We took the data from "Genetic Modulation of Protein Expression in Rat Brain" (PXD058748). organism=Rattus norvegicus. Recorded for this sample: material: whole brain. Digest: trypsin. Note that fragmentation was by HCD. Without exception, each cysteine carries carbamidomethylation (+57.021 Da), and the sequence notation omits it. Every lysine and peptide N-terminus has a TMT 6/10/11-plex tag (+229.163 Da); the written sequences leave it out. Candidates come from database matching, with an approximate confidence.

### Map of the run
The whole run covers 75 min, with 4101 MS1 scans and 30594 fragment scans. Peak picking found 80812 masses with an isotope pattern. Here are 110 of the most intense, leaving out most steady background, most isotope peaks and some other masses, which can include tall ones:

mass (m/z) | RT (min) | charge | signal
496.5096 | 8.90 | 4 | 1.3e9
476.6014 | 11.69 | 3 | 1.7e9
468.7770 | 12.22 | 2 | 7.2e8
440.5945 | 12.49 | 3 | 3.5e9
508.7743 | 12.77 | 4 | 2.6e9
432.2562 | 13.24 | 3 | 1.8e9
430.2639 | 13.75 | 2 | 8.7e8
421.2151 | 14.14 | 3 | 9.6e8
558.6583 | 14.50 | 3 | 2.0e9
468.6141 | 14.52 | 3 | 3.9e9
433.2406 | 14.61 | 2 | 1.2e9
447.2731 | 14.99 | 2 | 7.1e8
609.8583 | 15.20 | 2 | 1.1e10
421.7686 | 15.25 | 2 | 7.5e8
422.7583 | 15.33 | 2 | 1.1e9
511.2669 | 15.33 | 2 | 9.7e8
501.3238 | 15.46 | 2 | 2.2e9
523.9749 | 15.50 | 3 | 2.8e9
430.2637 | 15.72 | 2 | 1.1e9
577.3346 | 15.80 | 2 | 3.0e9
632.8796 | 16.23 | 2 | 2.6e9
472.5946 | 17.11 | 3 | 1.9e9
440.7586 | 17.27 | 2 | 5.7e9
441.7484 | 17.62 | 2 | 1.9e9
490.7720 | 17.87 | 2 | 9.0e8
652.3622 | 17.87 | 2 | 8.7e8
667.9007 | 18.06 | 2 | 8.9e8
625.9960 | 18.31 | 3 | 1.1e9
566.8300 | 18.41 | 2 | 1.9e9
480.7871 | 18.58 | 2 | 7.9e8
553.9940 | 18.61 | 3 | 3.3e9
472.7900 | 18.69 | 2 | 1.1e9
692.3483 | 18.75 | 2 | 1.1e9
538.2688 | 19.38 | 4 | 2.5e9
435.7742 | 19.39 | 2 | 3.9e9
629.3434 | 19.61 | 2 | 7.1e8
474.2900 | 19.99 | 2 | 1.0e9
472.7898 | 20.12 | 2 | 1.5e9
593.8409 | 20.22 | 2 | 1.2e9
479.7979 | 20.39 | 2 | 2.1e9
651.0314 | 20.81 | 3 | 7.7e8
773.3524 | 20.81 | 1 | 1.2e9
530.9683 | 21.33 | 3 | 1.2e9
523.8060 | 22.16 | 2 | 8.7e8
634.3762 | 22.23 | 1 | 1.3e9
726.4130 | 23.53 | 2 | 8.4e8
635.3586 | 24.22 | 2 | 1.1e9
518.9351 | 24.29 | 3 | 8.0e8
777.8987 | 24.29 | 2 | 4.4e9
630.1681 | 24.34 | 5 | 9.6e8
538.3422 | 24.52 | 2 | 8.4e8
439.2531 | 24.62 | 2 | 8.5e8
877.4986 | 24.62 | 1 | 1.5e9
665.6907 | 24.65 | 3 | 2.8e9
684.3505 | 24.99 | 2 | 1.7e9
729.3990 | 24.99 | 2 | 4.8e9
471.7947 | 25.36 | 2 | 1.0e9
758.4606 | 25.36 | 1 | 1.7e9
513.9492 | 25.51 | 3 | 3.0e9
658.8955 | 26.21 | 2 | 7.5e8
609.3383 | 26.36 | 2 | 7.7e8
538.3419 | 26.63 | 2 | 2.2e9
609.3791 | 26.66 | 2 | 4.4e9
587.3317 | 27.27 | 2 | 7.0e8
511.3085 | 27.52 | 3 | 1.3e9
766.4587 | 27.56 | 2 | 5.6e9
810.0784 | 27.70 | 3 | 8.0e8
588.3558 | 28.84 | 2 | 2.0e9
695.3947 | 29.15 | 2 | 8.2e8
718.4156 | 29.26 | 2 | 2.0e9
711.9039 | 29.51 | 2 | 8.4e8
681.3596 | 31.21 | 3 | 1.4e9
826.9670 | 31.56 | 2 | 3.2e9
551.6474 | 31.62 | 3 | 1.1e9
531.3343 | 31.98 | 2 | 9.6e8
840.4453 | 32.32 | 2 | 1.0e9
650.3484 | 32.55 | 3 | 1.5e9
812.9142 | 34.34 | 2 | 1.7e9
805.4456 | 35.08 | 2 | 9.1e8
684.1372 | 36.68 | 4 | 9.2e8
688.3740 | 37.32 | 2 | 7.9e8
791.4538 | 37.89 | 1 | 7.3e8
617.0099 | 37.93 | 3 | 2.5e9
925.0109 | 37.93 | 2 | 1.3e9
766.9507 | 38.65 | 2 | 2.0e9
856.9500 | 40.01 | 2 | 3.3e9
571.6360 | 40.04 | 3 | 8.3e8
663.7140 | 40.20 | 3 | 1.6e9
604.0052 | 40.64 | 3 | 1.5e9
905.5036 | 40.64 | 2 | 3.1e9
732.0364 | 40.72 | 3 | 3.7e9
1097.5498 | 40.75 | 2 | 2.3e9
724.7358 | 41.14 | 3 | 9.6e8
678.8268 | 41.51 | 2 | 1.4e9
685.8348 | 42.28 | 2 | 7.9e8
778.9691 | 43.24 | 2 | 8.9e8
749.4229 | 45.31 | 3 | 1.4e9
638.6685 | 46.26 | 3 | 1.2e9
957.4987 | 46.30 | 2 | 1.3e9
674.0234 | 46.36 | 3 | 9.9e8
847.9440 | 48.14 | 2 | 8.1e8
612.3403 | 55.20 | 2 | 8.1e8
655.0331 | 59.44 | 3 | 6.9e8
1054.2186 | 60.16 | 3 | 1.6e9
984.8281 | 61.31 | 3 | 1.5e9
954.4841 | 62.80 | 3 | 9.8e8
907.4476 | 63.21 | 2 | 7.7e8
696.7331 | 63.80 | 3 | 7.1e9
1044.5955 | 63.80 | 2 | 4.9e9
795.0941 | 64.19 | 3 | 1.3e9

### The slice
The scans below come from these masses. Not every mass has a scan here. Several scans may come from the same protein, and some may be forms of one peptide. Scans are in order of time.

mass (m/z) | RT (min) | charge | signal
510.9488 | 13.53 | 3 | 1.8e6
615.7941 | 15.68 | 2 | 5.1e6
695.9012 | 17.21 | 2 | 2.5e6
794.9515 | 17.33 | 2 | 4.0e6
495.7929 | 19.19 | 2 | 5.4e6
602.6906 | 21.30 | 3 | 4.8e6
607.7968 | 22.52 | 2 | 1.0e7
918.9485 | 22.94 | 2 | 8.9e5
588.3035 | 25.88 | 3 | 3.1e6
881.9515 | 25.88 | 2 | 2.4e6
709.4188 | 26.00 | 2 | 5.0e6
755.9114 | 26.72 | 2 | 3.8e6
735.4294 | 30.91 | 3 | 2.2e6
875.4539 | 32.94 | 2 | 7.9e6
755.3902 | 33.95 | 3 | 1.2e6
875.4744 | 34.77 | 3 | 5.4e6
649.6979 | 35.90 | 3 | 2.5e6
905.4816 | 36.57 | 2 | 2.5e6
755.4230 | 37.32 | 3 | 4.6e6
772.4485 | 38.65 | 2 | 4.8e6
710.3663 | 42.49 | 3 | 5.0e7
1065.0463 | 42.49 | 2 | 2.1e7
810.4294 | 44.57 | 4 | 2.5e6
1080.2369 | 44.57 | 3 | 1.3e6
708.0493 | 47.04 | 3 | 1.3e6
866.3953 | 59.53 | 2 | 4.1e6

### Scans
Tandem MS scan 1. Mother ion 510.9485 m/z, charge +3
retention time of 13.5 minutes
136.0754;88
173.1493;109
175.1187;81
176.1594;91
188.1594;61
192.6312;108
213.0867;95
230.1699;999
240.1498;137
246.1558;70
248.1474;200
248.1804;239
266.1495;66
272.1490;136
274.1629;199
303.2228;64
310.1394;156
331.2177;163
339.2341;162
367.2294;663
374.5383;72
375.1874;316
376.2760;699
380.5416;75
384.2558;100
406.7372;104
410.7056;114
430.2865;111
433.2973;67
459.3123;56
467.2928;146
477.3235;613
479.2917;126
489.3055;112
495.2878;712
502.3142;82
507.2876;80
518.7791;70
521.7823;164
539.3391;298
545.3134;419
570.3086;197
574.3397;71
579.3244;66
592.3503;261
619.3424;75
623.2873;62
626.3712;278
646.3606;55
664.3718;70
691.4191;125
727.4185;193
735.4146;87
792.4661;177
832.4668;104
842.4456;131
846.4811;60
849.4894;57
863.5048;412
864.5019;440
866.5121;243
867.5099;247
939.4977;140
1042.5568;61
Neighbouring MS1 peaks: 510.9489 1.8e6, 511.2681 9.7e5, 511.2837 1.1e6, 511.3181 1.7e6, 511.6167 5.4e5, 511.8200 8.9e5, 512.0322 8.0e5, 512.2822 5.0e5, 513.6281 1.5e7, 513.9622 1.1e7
Peptide call: HQPPDTSYK
Confidence in the match: 99%
Protein: TBC1 domain family member 4 (Tbc1d4, D3ZGN0)
Fragment assignments:
376.28,y1+
539.34,y2+
626.37,y3+
727.42,y4+
842.45,y5+
939.50,y6+
518.78,y7++
367.23,b1+
495.29,b2+
248.15,b2++
339.23,a1+
467.29,a2+
310.14,int PPD
136.08,Y immonium
230.17,tag ion

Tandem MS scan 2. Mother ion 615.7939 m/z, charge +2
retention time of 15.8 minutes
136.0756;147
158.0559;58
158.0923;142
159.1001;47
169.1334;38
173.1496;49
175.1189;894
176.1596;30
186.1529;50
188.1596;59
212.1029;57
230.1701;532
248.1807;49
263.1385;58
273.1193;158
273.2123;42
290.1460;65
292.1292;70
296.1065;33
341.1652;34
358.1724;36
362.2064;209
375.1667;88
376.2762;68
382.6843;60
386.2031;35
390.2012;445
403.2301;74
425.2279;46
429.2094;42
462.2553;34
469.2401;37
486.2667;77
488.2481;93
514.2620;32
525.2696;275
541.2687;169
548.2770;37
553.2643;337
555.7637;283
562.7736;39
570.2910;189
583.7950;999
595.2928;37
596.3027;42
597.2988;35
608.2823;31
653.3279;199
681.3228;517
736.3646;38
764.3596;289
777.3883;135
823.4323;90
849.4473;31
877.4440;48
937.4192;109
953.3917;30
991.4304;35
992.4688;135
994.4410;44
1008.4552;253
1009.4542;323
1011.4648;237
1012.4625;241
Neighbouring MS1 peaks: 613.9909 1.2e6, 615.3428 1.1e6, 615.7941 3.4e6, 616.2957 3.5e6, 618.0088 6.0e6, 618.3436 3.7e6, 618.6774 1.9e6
Peptide call: CYQM[+15.9949]IDR
Confidence in the match: 98%
Protein: Protein prune homolog 2 (Prune2, Q5BJR4)
Fragment assignments:
175.12,y1+
290.15,y2+
403.23,y3+
390.20,b1+
553.26,b2+
681.32,b3+
158.09,y1-NH3+
273.12,y2-NH3+
386.20,y3-NH3+
486.27,y4-CH4SO+
777.39,y6-CH4SO+
764.36,b4-CH4SO+
877.44,b5-CH4SO+
992.47,b6-CH4SO+
362.21,a1+
525.27,a2+
653.33,a3+
583.80,precursor-CH4SO++
136.08,Y immonium
230.17,tag ion

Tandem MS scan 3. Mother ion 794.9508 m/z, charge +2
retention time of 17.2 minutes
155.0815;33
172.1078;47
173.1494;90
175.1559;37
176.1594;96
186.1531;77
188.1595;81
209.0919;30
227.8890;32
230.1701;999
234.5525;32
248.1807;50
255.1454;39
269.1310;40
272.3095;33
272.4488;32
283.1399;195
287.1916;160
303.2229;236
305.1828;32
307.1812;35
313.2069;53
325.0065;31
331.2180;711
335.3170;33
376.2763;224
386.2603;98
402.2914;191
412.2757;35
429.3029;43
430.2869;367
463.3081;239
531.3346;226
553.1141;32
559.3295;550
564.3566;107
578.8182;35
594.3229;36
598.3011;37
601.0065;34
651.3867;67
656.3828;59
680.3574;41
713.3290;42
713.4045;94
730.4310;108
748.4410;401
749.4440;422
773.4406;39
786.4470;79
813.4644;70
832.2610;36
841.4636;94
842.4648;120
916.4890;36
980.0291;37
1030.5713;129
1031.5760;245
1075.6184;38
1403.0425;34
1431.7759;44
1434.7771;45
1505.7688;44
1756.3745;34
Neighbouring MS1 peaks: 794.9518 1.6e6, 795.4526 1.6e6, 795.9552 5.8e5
Peptide call: TVEPGQPSTSK
Confidence in the match: 99%
Protein: Apoptosis, caspase activation inhibitor (Predicted), isoform CRA_a (Aven, A6HP55)
Fragment assignments:
376.28,y1+
463.31,y2+
564.36,y3+
651.39,y4+
748.44,y5+
1030.57,y8+
331.22,b1+
430.29,b2+
559.33,b3+
656.38,b4+
713.40,b5+
841.46,b6+
730.43,y5-H2O+
916.49,y7-NH3+
412.28,b2-H2O+
303.22,a1+
402.29,a2+
531.33,a3+
813.46,a6+
155.08,int PG
283.14,int PGQ
230.17,tag ion

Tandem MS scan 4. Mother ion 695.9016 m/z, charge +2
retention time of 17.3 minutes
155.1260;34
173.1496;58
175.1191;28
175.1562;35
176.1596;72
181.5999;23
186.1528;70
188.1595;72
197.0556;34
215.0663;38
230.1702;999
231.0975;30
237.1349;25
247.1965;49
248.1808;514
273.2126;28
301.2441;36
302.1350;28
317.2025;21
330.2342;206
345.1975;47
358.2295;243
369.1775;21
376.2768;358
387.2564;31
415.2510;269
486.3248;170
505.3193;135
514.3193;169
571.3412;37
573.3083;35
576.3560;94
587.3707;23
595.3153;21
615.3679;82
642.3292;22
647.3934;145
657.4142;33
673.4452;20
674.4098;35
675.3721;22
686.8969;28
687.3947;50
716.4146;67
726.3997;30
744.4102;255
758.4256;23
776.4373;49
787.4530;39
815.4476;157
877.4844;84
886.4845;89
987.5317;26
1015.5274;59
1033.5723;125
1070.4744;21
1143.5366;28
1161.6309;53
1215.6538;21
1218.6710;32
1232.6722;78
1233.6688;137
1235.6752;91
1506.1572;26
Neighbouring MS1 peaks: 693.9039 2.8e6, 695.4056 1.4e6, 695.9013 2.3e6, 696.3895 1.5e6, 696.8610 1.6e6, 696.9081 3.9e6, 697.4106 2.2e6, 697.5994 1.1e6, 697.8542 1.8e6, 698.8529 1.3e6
Peptide call: QGVTEAAEK
Confidence in the match: 99%
Protein: Beta-synuclein (Sncb, Q63754) (or a close relative)
Fragment assignments:
376.28,y1+
505.32,y2+
576.36,y3+
647.39,y4+
776.44,y5+
877.48,y6+
1033.57,y8+
358.23,b1+
415.25,b2+
514.32,b3+
615.37,b4+
744.41,b5+
815.45,b6+
886.48,b7+
1015.53,b8+
758.43,y5-H2O+
726.40,b5-H2O+
330.23,a1+
387.26,a2+
486.32,a3+
587.37,a4+
716.41,a5+
787.45,a6+
987.53,a8+
686.90,precursor-H2O++
687.39,precursor-NH3++
231.10,int TE
302.14,int TEA
230.17,tag ion

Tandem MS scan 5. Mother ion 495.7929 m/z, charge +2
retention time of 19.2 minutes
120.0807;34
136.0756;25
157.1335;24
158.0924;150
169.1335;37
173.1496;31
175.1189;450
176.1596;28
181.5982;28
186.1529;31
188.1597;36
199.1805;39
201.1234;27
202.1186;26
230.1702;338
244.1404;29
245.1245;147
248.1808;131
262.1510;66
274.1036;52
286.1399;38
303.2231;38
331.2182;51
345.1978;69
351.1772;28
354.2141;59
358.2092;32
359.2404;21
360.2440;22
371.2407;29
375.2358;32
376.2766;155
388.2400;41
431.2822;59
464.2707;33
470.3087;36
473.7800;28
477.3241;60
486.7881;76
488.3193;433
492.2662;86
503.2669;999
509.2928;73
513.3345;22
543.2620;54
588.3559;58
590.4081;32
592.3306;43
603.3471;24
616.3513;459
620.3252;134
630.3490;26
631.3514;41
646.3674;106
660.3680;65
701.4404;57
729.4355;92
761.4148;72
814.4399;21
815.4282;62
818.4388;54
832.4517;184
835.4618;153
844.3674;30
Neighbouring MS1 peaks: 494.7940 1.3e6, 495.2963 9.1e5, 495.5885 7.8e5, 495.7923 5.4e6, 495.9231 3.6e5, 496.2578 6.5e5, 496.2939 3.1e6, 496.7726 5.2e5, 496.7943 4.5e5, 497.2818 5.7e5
Peptide call: TGDLISR
Confidence in the match: 99%
Protein: ABC-type oligopeptide transporter ABCB9 (Abcb9, Q9QYJ4)
Fragment assignments:
175.12,y1+
262.15,y2+
375.24,y3+
488.32,y4+
603.35,y5+
660.37,y6+
331.22,b1+
388.24,b2+
503.27,b3+
616.35,b4+
729.44,b5+
158.09,y1-NH3+
244.14,y2-H2O+
245.12,y2-NH3+
358.21,y3-NH3+
470.31,y4-H2O+
303.22,a1+
360.24,a2+
588.36,a4+
701.44,a5+
486.79,precursor-H2O++
201.12,int IS
286.14,int GDL
230.17,tag ion

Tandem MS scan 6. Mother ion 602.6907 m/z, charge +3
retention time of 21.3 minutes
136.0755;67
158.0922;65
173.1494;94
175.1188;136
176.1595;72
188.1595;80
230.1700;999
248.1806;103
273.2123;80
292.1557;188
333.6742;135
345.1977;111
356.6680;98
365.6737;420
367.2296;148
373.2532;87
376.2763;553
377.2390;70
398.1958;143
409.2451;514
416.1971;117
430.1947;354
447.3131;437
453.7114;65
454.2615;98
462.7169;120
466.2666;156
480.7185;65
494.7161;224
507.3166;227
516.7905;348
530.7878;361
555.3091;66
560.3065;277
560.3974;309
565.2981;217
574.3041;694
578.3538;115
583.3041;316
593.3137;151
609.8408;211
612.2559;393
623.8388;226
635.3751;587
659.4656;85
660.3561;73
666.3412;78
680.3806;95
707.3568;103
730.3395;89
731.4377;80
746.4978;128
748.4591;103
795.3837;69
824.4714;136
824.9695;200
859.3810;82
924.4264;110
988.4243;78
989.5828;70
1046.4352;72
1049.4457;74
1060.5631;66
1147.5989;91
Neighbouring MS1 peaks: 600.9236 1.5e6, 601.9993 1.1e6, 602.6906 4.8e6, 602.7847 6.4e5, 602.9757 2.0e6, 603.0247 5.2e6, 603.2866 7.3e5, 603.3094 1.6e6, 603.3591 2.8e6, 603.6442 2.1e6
Peptide call: DKDNESVIAK
Confidence in the match: 99%
Protein: TATA element modulatory factor 1 (Tmf1, A0A0G2JZ48)
Fragment assignments:
376.28,y1+
447.31,y2+
560.40,y3+
659.47,y4+
746.50,y5+
989.58,y7+
731.44,y9++
345.20,b1+
409.25,b3++
466.27,b4++
1060.56,b5+
530.79,b5++
1147.60,b6+
574.30,b6++
623.84,b7++
680.38,b8++
565.30,b6-H2O++
430.19,int NESV
230.17,tag ion
Likely interfering peptide: HSEM[+15.9949]EEAIGAMK, 3+, precursor 602.98. Ions: b2+ 454.26, y2+ 507.32, y3+ 578.35, b3+ 583.30, y4+ 635.38, b4+ 730.34, y5+ 748.46, b5+ 859.38, b6+ 988.42

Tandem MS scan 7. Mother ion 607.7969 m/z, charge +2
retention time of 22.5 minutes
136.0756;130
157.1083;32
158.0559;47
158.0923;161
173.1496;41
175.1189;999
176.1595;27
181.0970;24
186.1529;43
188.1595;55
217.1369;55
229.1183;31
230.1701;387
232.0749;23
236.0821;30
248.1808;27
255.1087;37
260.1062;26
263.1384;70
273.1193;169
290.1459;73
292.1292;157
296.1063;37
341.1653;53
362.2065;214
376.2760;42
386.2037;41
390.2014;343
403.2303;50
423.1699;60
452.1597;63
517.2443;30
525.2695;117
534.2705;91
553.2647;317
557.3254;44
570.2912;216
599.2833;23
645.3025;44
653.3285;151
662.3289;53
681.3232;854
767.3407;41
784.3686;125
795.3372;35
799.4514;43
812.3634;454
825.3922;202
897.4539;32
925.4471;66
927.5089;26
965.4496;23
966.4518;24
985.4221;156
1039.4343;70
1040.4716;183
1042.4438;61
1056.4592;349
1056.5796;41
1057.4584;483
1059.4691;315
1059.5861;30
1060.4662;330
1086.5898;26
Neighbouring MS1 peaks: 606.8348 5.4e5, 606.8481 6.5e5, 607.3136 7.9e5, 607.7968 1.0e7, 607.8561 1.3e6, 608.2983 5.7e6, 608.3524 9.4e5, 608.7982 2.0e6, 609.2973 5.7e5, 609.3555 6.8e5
Relative to scan 2, the neutral mass is about 15.99 Da lighter. Shared peaks include scan 2's b1+, b2+, b3+, y1+, y2+ and y3+.
Peptide call: CYQMIDR
Confidence in the match: 99%
Protein: Protein prune homolog 2 (Prune2, Q5BJR4)
Fragment assignments:
175.12,y1+
290.15,y2+
403.23,y3+
534.27,y4+
662.33,y5+
825.39,y6+
390.20,b1+
553.26,b2+
681.32,b3+
812.36,b4+
925.45,b5+
1040.47,b6+
157.11,y1-H2O+
158.09,y1-NH3+
273.12,y2-NH3+
386.20,y3-NH3+
517.24,y4-NH3+
645.30,y5-NH3+
795.34,b4-NH3+
362.21,a1+
525.27,a2+
653.33,a3+
784.37,a4+
897.45,a5+
599.28,precursor-NH3++
229.12,int ID
260.11,int QM
292.13,int YQ
423.17,int YQM
136.08,Y immonium
230.17,tag ion

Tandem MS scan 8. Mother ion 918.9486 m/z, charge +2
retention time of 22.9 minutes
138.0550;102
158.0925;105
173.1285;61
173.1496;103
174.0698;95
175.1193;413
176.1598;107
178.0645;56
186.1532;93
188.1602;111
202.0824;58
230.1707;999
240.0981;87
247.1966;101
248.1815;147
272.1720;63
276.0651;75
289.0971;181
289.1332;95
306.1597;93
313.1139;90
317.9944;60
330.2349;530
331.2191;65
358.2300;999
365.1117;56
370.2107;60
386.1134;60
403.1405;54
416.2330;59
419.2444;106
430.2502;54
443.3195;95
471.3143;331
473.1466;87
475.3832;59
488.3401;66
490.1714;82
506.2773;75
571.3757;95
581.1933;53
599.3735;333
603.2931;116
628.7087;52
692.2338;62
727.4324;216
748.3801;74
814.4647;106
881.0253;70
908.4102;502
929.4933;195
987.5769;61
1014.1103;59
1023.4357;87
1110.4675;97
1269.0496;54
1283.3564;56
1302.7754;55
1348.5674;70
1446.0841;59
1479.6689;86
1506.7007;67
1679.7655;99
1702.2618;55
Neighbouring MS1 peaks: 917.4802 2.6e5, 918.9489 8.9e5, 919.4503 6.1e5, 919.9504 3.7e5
Peptide call: QLQQSDCQNSLMR
Confidence in the match: 99%
Protein: Dedicator of cytokinesis 10 (Dock10, A0ABK0KZN9)
Fragment assignments:
175.12,y1+
306.16,y2+
419.24,y3+
506.28,y4+
748.38,y6+
908.41,y7+
1023.44,y8+
1110.47,y9+
1479.67,y12+
358.23,b1+
471.31,b2+
599.37,b3+
727.43,b4+
814.46,b5+
929.49,b6+
158.09,y1-NH3+
289.13,y2-NH3+
603.29,y5-NH3+
1348.57,y11-H2O+
330.23,a1+
443.32,a2+
571.38,a3+
202.08,int NS
276.07,int DC
289.10,int CQ
370.21,int LQQ
403.14,int CQN
490.17,int CQNS
230.17,tag ion

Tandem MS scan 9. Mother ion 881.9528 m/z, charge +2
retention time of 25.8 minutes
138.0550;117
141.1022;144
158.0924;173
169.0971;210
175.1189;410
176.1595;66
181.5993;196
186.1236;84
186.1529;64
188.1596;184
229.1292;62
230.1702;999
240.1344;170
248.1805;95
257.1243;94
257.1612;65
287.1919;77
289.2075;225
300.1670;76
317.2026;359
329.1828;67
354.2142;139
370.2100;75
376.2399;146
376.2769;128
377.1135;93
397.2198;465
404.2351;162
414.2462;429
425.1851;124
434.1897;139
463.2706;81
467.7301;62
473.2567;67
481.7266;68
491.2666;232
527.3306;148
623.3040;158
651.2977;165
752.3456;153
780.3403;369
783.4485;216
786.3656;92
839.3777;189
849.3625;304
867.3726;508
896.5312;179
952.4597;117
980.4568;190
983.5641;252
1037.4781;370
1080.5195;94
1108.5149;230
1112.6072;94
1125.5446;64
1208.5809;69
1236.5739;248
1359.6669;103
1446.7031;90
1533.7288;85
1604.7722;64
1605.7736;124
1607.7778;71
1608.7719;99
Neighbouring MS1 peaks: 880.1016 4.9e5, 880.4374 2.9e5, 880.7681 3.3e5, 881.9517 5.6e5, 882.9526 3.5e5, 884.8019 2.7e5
Peptide call: SSSCESLGAQLPAAR
Confidence in the match: 99%
Protein: Phosphatidylinositol-3,5-bisphosphate 3-phosphatase MTMR2 (Mtmr2, A6JN73)
Fragment assignments:
175.12,y1+
414.25,y4+
527.33,y5+
783.45,y8+
896.53,y9+
983.56,y10+
1112.61,y11+
1359.67,y13+
317.20,b1+
404.24,b2+
491.27,b3+
651.30,b4+
780.34,b5+
867.37,b6+
980.46,b7+
1037.48,b8+
1108.51,b9+
1236.57,b10+
1446.70,b12+
158.09,y1-NH3+
229.13,y2-NH3+
300.17,y3-NH3+
397.22,y4-NH3+
473.26,b3-H2O+
849.36,b6-H2O+
289.21,a1+
376.24,a2+
463.27,a3+
623.30,a4+
752.35,a5+
839.38,a6+
952.46,a7+
1080.52,a9+
1208.58,a10+
141.10,int PA-CO
169.10,int PA
240.13,int PAA
257.12,int GAQ
329.18,int SLGA
370.21,int LGAQ
377.11,int SCE
230.17,tag ion

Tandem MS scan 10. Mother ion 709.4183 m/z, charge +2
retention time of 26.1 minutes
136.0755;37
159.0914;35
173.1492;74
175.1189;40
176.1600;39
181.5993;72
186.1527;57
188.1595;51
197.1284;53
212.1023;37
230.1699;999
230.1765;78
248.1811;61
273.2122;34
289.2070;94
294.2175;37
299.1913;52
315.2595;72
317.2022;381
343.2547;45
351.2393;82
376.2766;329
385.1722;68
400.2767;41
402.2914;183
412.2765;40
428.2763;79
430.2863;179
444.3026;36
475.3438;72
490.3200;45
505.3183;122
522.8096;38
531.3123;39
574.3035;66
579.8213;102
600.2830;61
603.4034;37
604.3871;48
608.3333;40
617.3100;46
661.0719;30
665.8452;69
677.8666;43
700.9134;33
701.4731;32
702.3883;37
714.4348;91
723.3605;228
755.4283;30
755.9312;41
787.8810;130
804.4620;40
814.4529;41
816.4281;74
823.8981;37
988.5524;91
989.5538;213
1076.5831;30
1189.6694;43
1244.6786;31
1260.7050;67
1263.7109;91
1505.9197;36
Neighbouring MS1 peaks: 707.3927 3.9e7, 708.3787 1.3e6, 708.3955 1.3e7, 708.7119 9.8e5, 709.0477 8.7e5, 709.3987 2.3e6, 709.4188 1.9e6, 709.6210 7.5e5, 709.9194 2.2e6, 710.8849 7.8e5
Peptide call: SIPSAEVEK
Confidence in the match: 99%
Protein: Sacsin (Sacs, D4A1D3)
Fragment assignments:
376.28,y1+
505.32,y2+
604.39,y3+
804.46,y5+
988.55,y7+
317.20,b1+
430.29,b2+
814.45,b6+
412.28,b2-H2O+
289.21,a1+
402.29,a2+
385.17,int PSAE
230.17,tag ion

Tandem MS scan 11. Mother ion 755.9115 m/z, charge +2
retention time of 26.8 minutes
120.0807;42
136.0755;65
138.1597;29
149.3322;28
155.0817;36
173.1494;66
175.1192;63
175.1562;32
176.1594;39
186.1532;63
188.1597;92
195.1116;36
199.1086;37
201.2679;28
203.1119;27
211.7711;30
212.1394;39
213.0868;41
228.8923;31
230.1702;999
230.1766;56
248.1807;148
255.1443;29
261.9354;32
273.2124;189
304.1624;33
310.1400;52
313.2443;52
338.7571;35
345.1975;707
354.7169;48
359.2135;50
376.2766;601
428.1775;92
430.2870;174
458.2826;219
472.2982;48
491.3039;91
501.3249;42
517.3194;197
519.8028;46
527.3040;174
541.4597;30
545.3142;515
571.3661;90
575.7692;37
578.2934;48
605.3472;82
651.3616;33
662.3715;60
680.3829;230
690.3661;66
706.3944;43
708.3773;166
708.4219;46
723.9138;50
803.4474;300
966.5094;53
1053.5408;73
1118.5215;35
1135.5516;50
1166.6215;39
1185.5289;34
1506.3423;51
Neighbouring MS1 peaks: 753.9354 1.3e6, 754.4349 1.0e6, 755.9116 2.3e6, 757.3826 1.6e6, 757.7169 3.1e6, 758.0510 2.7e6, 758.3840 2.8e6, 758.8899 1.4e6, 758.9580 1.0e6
Peptide call: DLSYPTNDK
Confidence in the match: 99%
Protein: TBC1 domain family member 4 (Tbc1d4, D3ZGN0)
Fragment assignments:
376.28,y1+
491.30,y2+
605.35,y3+
706.39,y4+
803.45,y5+
966.51,y6+
1053.54,y7+
1166.62,y8+
345.20,b1+
458.28,b2+
545.31,b3+
708.38,b4+
1135.55,b8+
527.30,b3-H2O+
690.37,b4-H2O+
1118.52,b8-NH3+
430.29,a2+
517.32,a3+
680.38,a4+
199.11,int PT
428.18,int PTND
136.08,Y immonium
230.17,tag ion

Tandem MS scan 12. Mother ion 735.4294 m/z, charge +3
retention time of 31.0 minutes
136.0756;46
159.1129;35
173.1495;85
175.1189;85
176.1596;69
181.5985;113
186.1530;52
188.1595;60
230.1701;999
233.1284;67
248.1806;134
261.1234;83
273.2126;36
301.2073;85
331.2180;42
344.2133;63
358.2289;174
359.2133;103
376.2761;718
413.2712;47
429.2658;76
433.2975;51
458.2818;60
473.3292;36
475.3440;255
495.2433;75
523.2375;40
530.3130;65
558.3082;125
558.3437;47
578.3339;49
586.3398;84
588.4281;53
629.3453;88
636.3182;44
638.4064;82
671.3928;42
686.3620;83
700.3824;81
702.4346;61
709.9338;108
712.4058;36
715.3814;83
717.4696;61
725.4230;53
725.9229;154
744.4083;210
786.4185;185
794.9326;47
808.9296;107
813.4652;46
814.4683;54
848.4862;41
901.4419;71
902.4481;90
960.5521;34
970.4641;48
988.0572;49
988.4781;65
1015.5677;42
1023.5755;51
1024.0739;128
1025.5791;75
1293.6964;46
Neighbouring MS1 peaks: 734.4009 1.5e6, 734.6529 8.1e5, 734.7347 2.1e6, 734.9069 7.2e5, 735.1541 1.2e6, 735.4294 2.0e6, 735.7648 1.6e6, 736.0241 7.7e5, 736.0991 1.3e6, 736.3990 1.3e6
Peptide call: AQELDKTQDELVK
Confidence in the match: 99%
Protein: Erythrocyte membrane protein band 4.1-like 3 (Epb41l3, A6KF70)
Fragment assignments:
376.28,y1+
475.34,y2+
588.43,y3+
717.47,y4+
960.55,y6+
709.93,y8++
301.21,b1+
429.27,b2+
558.31,b3+
671.39,b4+
786.42,b5+
744.41,b9++
808.93,b10++
273.21,a1+
530.31,a3+
230.17,tag ion

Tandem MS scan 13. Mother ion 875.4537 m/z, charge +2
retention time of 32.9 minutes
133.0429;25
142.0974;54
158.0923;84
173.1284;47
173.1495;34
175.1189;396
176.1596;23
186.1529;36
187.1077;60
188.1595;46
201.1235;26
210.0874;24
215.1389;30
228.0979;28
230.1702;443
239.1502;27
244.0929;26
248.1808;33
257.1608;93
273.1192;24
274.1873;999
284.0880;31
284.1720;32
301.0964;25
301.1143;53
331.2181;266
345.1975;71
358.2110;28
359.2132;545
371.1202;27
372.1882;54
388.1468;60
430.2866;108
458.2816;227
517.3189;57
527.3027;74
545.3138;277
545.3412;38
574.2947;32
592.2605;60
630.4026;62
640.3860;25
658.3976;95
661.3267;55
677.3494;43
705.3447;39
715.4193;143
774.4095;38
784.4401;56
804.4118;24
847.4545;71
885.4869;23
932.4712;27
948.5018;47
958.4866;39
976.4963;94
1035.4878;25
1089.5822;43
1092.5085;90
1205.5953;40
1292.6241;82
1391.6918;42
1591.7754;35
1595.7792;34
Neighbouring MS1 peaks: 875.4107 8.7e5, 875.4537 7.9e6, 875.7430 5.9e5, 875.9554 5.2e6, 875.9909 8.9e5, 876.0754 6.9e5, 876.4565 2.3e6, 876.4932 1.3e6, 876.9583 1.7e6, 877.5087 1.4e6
Peptide call: EVSLGCTLSGQDVR
Confidence in the match: 99%
Protein: Beta-2-syntrophin (Sntb2, D3ZMX6)
Fragment assignments:
175.12,y1+
274.19,y2+
574.29,y5+
661.33,y6+
774.41,y7+
1035.49,y9+
1092.51,y10+
1205.60,y11+
1292.62,y12+
1391.69,y13+
359.21,b1+
458.28,b2+
545.31,b3+
658.40,b4+
715.42,b5+
976.50,b7+
1089.58,b8+
158.09,y1-NH3+
257.16,y2-NH3+
372.19,y3-NH3+
527.30,b3-H2O+
640.39,b4-H2O+
958.49,b7-H2O+
331.22,a1+
430.29,a2+
517.32,a3+
630.40,a4+
948.50,a7+
173.13,int SL-CO
187.11,int VS
201.12,int SL
215.14,int TL
244.09,int QD
273.12,int SGQ
301.11,int GQD
388.15,int SGQD
133.04,C(cam) immonium
230.17,tag ion

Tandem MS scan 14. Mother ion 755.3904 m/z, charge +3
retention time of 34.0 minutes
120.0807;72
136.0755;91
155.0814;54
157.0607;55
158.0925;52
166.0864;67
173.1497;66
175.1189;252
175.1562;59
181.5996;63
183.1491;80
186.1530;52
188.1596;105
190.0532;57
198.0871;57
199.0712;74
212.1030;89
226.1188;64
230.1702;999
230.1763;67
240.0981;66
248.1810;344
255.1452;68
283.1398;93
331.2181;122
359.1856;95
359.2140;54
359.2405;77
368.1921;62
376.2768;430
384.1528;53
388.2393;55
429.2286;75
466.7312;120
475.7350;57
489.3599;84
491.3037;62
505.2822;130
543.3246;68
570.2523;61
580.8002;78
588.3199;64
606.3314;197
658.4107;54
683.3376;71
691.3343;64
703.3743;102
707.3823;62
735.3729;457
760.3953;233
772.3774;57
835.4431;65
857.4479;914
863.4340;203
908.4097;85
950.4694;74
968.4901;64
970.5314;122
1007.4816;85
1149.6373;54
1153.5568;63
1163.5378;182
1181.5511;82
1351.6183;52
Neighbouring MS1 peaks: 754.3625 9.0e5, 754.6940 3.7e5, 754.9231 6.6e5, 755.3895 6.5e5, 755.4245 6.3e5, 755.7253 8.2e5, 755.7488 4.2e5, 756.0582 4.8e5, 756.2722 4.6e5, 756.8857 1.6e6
Peptide call: TSSTEQSGSSLLPGGASEALR
Confidence in the match: 99%
Protein: A-kinase anchor protein 13 (Akap13, F1M3G7)
Fragment assignments:
175.12,y1+
359.24,y3+
703.37,y7+
760.40,y8+
857.45,y9+
429.23,y9++
970.53,y10+
331.22,b1+
505.28,b3+
606.33,b4+
735.37,b5+
863.43,b6+
950.47,b7+
1007.48,b8+
1181.55,b10+
158.09,y1-NH3+
588.32,b4-H2O+
1163.54,b10-H2O+
707.38,a5+
1153.56,a10+
155.08,int PG
212.10,int PGG
283.14,int PGGA
230.17,tag ion

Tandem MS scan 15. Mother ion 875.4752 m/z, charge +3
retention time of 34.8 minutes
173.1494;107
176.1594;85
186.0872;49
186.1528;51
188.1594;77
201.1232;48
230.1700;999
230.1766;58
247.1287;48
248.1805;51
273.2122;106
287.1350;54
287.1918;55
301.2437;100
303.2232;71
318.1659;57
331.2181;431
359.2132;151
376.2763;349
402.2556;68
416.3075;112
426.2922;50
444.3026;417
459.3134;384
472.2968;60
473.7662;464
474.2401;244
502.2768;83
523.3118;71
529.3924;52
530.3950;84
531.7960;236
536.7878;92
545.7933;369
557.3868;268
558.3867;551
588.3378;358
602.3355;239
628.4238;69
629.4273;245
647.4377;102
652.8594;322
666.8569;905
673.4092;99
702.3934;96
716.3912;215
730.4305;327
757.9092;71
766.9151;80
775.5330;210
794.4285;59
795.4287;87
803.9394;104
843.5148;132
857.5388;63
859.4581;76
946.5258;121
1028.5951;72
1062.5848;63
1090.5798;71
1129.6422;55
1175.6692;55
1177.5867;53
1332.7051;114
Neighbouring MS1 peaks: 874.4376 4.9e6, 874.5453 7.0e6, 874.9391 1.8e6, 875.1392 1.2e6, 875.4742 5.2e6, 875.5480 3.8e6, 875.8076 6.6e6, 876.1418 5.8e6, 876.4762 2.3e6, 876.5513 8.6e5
Peptide call: EDKDGSLEVTGQLGDVM[+15.9949]K
Confidence in the match: 99%
Protein: Lon protease homolog, mitochondrial (Lonp1, Q924S5)
Fragment assignments:
376.28,y1+
523.31,y2+
794.43,y5+
359.21,b1+
474.24,b2+
946.53,b4+
473.77,b4++
502.28,b5++
1090.58,b6+
545.79,b6++
602.34,b7++
1332.71,b8+
666.86,b8++
716.39,b9++
766.92,b10++
795.43,b11++
859.46,b12++
459.31,y2-CH4SO+
673.41,y4-CH4SO+
730.43,y5-CH4SO+
843.51,y6-CH4SO+
1028.60,y8-CH4SO+
1129.64,y9-CH4SO+
536.79,b6-H2O++
757.91,b10-H2O++
331.22,a1+
1062.58,a6+
287.14,int TGQ
230.17,tag ion

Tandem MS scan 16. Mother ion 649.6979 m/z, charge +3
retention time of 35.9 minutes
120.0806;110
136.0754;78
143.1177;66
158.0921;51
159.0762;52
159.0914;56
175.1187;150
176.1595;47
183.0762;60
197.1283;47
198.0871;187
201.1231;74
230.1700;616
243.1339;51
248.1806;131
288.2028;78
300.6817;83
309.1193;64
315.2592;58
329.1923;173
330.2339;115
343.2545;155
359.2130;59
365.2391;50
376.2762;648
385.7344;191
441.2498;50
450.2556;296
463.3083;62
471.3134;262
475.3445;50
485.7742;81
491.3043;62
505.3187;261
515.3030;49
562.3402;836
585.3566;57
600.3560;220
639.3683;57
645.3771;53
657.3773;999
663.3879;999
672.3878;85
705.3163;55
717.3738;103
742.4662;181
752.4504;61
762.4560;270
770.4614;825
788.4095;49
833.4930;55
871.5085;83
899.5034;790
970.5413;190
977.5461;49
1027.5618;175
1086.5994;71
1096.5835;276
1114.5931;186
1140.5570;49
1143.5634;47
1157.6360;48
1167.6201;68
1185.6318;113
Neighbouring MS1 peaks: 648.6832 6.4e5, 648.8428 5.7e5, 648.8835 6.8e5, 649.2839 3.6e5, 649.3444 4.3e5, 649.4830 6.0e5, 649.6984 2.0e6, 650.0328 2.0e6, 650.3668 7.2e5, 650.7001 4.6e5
Peptide call: LQEGLEAGSAVTGEK
Confidence in the match: 99%
Protein: Mediator of RNA polymerase II transcription subunit 24 (Med24, Q4V8B3)
Fragment assignments:
376.28,y1+
505.32,y2+
562.34,y3+
663.39,y4+
762.46,y5+
833.49,y6+
977.55,y8+
343.25,b1+
471.31,b2+
600.36,b3+
657.38,b4+
770.46,b5+
899.50,b6+
970.54,b7+
1027.56,b8+
1114.59,b9+
1185.63,b10+
645.38,y4-H2O+
639.37,b4-H2O+
752.45,b5-H2O+
1096.58,b9-H2O+
1167.62,b10-H2O+
315.26,a1+
742.47,a5+
871.51,a6+
1086.60,a9+
1157.64,a10+
159.08,int SA
201.12,int VT
243.13,int LE
230.17,tag ion

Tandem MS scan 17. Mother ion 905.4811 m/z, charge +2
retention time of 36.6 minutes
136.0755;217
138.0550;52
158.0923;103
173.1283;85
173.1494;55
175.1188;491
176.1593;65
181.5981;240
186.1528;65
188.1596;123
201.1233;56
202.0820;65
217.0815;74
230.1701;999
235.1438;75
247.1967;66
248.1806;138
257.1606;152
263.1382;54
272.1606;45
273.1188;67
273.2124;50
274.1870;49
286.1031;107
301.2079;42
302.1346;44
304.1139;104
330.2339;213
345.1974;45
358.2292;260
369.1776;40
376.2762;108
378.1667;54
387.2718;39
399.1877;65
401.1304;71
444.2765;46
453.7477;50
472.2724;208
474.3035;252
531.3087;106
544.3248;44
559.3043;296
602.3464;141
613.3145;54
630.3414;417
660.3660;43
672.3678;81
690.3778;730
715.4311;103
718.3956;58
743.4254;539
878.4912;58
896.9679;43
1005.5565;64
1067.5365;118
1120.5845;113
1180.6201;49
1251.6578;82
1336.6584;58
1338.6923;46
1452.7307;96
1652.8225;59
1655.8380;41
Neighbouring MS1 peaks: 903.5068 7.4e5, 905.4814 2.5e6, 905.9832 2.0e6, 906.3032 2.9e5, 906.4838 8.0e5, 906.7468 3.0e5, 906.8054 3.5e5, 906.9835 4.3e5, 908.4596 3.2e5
Peptide call: QNSALYVDSESLVR
Confidence in the match: 99%
Protein: Apoptosis, caspase activation inhibitor (Predicted), isoform CRA_a (Aven, A6HP55)
Fragment assignments:
175.12,y1+
274.19,y2+
387.27,y3+
474.30,y4+
690.38,y6+
1067.54,y9+
1180.62,y10+
1251.66,y11+
1338.69,y12+
1452.73,y13+
358.23,b1+
472.27,b2+
559.30,b3+
630.34,b4+
743.43,b5+
1005.56,b7+
1120.58,b8+
1336.66,b10+
158.09,y1-NH3+
257.16,y2-NH3+
672.37,y6-H2O+
613.31,b4-NH3+
330.23,a1+
444.28,a2+
531.31,a3+
602.35,a4+
715.43,a5+
896.97,precursor-NH3++
173.13,int SL-CO
201.12,int SL
202.08,int NS
217.08,int SE
235.14,int YV-CO
263.14,int YV
272.16,int SAL
273.12,int NSA
286.10,int SES-H2O
302.13,int VDS
304.11,int SES
378.17,int YVD
136.08,Y immonium
230.17,tag ion

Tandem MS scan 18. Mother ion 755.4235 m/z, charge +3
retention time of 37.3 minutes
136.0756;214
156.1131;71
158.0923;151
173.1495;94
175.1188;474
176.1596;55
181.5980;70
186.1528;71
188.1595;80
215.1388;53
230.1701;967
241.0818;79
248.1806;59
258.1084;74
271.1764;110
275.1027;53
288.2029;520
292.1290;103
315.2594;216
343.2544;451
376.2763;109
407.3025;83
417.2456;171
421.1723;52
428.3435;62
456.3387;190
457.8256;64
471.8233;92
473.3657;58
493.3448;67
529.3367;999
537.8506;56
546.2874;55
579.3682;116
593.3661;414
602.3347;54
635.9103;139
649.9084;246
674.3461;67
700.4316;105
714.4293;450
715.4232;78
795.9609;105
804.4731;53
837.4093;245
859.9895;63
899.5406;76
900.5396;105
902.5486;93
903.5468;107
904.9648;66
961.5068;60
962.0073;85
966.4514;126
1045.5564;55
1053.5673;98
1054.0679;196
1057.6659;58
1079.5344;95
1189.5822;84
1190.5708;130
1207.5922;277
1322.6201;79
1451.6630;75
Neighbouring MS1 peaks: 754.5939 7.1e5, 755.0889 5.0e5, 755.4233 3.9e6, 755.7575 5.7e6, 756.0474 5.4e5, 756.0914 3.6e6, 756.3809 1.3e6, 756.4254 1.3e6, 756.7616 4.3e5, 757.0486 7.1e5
Peptide call: LIKEDQLEYQEELR
Confidence in the match: 99%
Protein: Dedicator of cytokinesis 10 (Dock10, A0ABK0KZN9)
Fragment assignments:
175.12,y1+
288.20,y2+
417.25,y3+
546.29,y4+
674.35,y5+
837.41,y6+
966.45,y7+
1079.53,y8+
1207.59,y9+
1322.62,y10+
1451.66,y11+
904.96,y12++
961.51,y13++
343.25,b1+
456.34,b2+
407.30,b3++
471.82,b4++
1057.67,b5+
529.34,b5++
593.37,b6++
649.91,b7++
714.43,b8++
795.96,b9++
859.99,b10++
158.09,y1-NH3+
271.18,y2-NH3+
1189.58,y9-H2O+
1190.57,y9-NH3+
315.26,a1+
428.34,a2+
258.11,int QE
292.13,int YQ
421.17,int EYQ
602.33,int KED
715.42,int IKED
136.08,Y immonium
230.17,tag ion
962.01,y13++ isotope

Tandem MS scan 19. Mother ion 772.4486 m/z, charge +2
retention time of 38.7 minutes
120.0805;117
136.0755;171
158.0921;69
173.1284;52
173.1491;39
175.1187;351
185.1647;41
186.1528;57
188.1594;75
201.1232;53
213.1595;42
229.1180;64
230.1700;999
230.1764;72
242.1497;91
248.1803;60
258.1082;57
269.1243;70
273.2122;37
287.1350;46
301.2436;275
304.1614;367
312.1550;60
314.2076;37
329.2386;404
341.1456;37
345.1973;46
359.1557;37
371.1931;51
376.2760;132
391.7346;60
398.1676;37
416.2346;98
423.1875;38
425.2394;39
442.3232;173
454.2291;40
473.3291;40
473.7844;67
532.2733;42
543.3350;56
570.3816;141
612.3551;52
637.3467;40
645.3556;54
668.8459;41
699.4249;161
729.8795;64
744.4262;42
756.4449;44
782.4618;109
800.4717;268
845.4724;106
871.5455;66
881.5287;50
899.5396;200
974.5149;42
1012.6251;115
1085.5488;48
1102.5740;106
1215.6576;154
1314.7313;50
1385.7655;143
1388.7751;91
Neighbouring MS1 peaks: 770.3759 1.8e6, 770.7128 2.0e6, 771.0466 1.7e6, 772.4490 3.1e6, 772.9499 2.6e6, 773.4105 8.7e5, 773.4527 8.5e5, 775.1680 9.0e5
Peptide call: VLQETVLVEER
Confidence in the match: 99%
Protein: Erythrocyte membrane protein band 4.1-like 3 (Epb41l3, A6KF70)
Fragment assignments:
175.12,y1+
304.16,y2+
532.27,y4+
645.36,y5+
744.43,y6+
845.47,y7+
974.51,y8+
1102.57,y9+
1215.66,y10+
329.24,b1+
442.32,b2+
570.38,b3+
699.42,b4+
800.47,b5+
899.54,b6+
1012.63,b7+
158.09,y1-NH3+
287.14,y2-NH3+
1085.55,y9-NH3+
782.46,b5-H2O+
881.53,b6-H2O+
301.24,a1+
871.55,a6+
173.13,int TV-CO
185.16,int VL-CO
201.12,int TV
213.16,int VL
229.12,int VE
242.15,int LQ
258.11,int QE
314.21,int TVL
341.15,int QET-H2O
359.16,int QET
371.19,int LQE
230.17,tag ion

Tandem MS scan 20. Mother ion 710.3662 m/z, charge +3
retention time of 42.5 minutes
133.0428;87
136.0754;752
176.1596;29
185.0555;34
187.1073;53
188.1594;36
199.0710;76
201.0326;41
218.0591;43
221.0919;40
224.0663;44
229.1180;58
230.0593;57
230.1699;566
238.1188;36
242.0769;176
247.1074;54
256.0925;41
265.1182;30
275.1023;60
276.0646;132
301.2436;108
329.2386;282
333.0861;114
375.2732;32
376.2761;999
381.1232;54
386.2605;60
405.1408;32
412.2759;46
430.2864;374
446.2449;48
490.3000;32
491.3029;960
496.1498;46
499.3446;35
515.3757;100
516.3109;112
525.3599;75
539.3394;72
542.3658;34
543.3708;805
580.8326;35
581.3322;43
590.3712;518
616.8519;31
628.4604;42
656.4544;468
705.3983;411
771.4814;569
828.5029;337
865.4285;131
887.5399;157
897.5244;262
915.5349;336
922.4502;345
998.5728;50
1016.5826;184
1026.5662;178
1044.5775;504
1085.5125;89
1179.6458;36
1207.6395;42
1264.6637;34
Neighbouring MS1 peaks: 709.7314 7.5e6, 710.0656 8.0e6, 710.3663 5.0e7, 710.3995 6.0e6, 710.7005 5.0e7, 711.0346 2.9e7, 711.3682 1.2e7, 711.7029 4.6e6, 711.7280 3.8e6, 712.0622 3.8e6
Peptide call: VTLLDGSEYGCDVDK
Confidence in the match: 99%
Protein: Erythrocyte membrane protein band 4.1-like 3 (Epb41l3, A6KF70)
Fragment assignments:
376.28,y1+
491.30,y2+
590.37,y3+
705.40,y4+
865.43,y5+
922.45,y6+
1085.51,y7+
329.24,b1+
430.29,b2+
543.37,b3+
656.45,b4+
771.48,b5+
828.50,b6+
915.53,b7+
1044.58,b8+
1207.64,b9+
1264.66,b10+
412.28,b2-H2O+
525.36,b3-H2O+
897.52,b7-H2O+
1026.57,b8-H2O+
301.24,a1+
515.38,a3+
628.46,a4+
887.54,a7+
1016.58,a8+
1179.65,a9+
218.06,int GC
221.09,int YG
229.12,int LD
276.06,int CD
333.09,int GCD
381.12,int YGC
496.15,int YGCD
133.04,C(cam) immonium
136.08,Y immonium
230.17,tag ion

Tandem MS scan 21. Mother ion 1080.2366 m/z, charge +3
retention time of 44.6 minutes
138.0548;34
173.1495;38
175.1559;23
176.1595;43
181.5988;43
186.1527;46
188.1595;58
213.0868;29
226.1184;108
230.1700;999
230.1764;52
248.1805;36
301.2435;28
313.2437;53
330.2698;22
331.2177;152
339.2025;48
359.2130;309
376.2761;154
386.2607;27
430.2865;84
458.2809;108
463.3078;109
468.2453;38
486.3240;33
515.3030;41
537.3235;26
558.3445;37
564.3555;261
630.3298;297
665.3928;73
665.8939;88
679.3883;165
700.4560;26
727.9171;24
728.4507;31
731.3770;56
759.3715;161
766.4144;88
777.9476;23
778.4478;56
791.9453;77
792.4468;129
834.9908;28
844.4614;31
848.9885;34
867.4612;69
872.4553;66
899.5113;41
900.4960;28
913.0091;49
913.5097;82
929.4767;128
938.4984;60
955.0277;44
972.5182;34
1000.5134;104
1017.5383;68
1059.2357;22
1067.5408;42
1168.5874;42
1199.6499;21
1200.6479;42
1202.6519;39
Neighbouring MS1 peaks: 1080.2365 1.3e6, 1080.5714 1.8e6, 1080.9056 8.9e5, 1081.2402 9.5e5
Peptide call: EVGDELGAKPQLEM[+15.9949]VTEATSDTSK
Confidence in the match: 99%
Protein: Lon protease homolog, mitochondrial (Lonp1, Q924S5)
Fragment assignments:
376.28,y1+
463.31,y2+
564.36,y3+
679.39,y4+
766.41,y5+
867.46,y6+
938.50,y7+
1067.54,y8+
1168.59,y9+
359.21,b1+
458.28,b2+
515.30,b3+
630.33,b4+
759.37,b5+
872.46,b6+
929.48,b7+
1000.51,b8+
727.92,b10++
791.95,b11++
913.01,b13++
331.22,a1+
430.29,a2+
731.38,a5+
844.46,a6+
972.52,a8+
226.12,int PQ
339.20,int PQL
468.25,int PQLE
486.32,int GAK
230.17,tag ion
792.45,b11++ isotope
913.51,b13++ isotope

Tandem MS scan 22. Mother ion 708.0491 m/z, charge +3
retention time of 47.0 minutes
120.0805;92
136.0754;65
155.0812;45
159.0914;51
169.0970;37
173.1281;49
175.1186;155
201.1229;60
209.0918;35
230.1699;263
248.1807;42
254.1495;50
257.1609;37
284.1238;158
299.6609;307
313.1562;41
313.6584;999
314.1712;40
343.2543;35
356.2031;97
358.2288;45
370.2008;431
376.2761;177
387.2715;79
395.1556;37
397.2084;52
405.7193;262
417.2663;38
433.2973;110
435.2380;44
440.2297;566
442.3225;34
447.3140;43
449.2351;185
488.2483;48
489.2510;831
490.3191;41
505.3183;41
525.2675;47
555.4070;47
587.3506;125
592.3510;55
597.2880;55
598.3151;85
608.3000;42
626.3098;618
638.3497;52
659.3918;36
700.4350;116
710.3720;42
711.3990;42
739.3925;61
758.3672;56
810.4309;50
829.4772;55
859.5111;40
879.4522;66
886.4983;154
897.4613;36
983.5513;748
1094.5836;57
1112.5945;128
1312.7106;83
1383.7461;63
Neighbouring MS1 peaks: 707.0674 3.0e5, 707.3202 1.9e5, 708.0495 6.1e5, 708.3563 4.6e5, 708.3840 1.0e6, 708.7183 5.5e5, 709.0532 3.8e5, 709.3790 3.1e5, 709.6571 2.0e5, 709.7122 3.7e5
Peptide call: GSDHLASLEPGELAELVR
Confidence in the match: 99%
Protein: N-acetylneuraminate-9-phosphate synthase (Nans, A0A8I6GKW3)
Fragment assignments:
175.12,y1+
387.27,y3+
587.35,y5+
700.44,y6+
829.48,y7+
886.50,y8+
983.55,y9+
1112.59,y10+
1312.71,y12+
1383.75,y13+
489.25,b3+
626.31,b4+
313.66,b4++
739.39,b5+
370.20,b5++
810.43,b6+
405.72,b6++
897.46,b7+
449.24,b7++
257.16,y2-NH3+
435.24,y8-NH3++
1094.58,y10-H2O+
608.30,b4-H2O+
879.45,b7-H2O+
440.23,b7-H2O++
598.32,a4+
711.40,a5+
155.08,int PG
173.13,int SL-CO
201.12,int SL
284.12,int EPG
314.17,int ELA
397.21,int LEPG
597.29,int PGELAE
230.17,tag ion

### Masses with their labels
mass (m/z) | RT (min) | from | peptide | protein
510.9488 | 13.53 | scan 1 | HQPPDTSYK | Tbc1d4
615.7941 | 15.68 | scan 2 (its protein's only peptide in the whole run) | CYQM[+15.9949]IDR | Prune2 (rests on one peptide)
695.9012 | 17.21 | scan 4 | QGVTEAAEK | Sncb (or a close relative)
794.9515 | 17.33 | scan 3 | TVEPGQPSTSK | Aven
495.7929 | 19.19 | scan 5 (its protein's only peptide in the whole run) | TGDLISR | Abcb9 (rests on one peptide)
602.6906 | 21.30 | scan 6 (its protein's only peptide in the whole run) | DKDNESVIAK | Tmf1 (rests on one peptide)
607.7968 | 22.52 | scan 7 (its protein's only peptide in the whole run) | CYQMIDR | Prune2 (rests on one peptide)
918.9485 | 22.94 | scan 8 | QLQQSDCQNSLMR | Dock10
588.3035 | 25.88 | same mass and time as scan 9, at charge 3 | SSSCESLGAQLPAAR | Mtmr2
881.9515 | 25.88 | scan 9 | SSSCESLGAQLPAAR | Mtmr2
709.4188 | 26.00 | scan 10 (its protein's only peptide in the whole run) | SIPSAEVEK | Sacs (rests on one peptide)
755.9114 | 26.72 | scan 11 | DLSYPTNDK | Tbc1d4
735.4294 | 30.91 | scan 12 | AQELDKTQDELVK | Epb41l3
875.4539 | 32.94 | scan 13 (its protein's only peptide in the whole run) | EVSLGCTLSGQDVR | Sntb2 (rests on one peptide)
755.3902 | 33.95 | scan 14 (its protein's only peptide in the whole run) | TSSTEQSGSSLLPGGASEALR | Akap13 (rests on one peptide)
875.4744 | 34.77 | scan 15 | EDKDGSLEVTGQLGDVM[+15.9949]K | Lonp1
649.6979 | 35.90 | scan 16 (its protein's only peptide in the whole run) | LQEGLEAGSAVTGEK | Med24 (rests on one peptide)
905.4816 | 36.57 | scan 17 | QNSALYVDSESLVR | Aven
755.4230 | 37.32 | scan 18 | LIKEDQLEYQEELR | Dock10
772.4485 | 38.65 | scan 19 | VLQETVLVEER | Epb41l3
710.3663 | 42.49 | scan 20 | VTLLDGSEYGCDVDK | Epb41l3
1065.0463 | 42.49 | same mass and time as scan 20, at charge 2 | VTLLDGSEYGCDVDK | Epb41l3
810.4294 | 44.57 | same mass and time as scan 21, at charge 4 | EVGDELGAKPQLEM[+15.9949]VTEATSDTSK | Lonp1
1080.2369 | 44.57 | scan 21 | EVGDELGAKPQLEM[+15.9949]VTEATSDTSK | Lonp1
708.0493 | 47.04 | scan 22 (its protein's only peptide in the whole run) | GSDHLASLEPGELAELVR | Nans (rests on one peptide)
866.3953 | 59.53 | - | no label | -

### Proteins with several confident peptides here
- Scans 1 and 11: 2 peptides of TBC1 domain family member 4 (Tbc1d4, D3ZGN0). These scans cover residues 955-963 and 1293-1301 of its 1308 residues.
- Scans 3 and 17: 2 peptides of Apoptosis, caspase activation inhibitor (Predicted), isoform CRA_a (Aven, A6HP55). These scans cover residues 160-173 and 316-326 of its 342 residues.
- Scans 8 and 18: 2 peptides of Dedicator of cytokinesis 10 (Dock10, A0ABK0KZN9). These scans cover residues 1517-1529 and 2133-2146 of its 2209 residues.
- Scans 12, 19 and 20: 3 peptides of Erythrocyte membrane protein band 4.1-like 3 (Epb41l3, A6KF70). These scans cover residues 117-131, 734-746 and 867-877 of its 1105 residues.
- Scans 15 and 21: 2 peptides of Lon protease homolog, mitochondrial (Lonp1, Q924S5). These scans cover residues 235-258 and 784-801 of its 950 residues.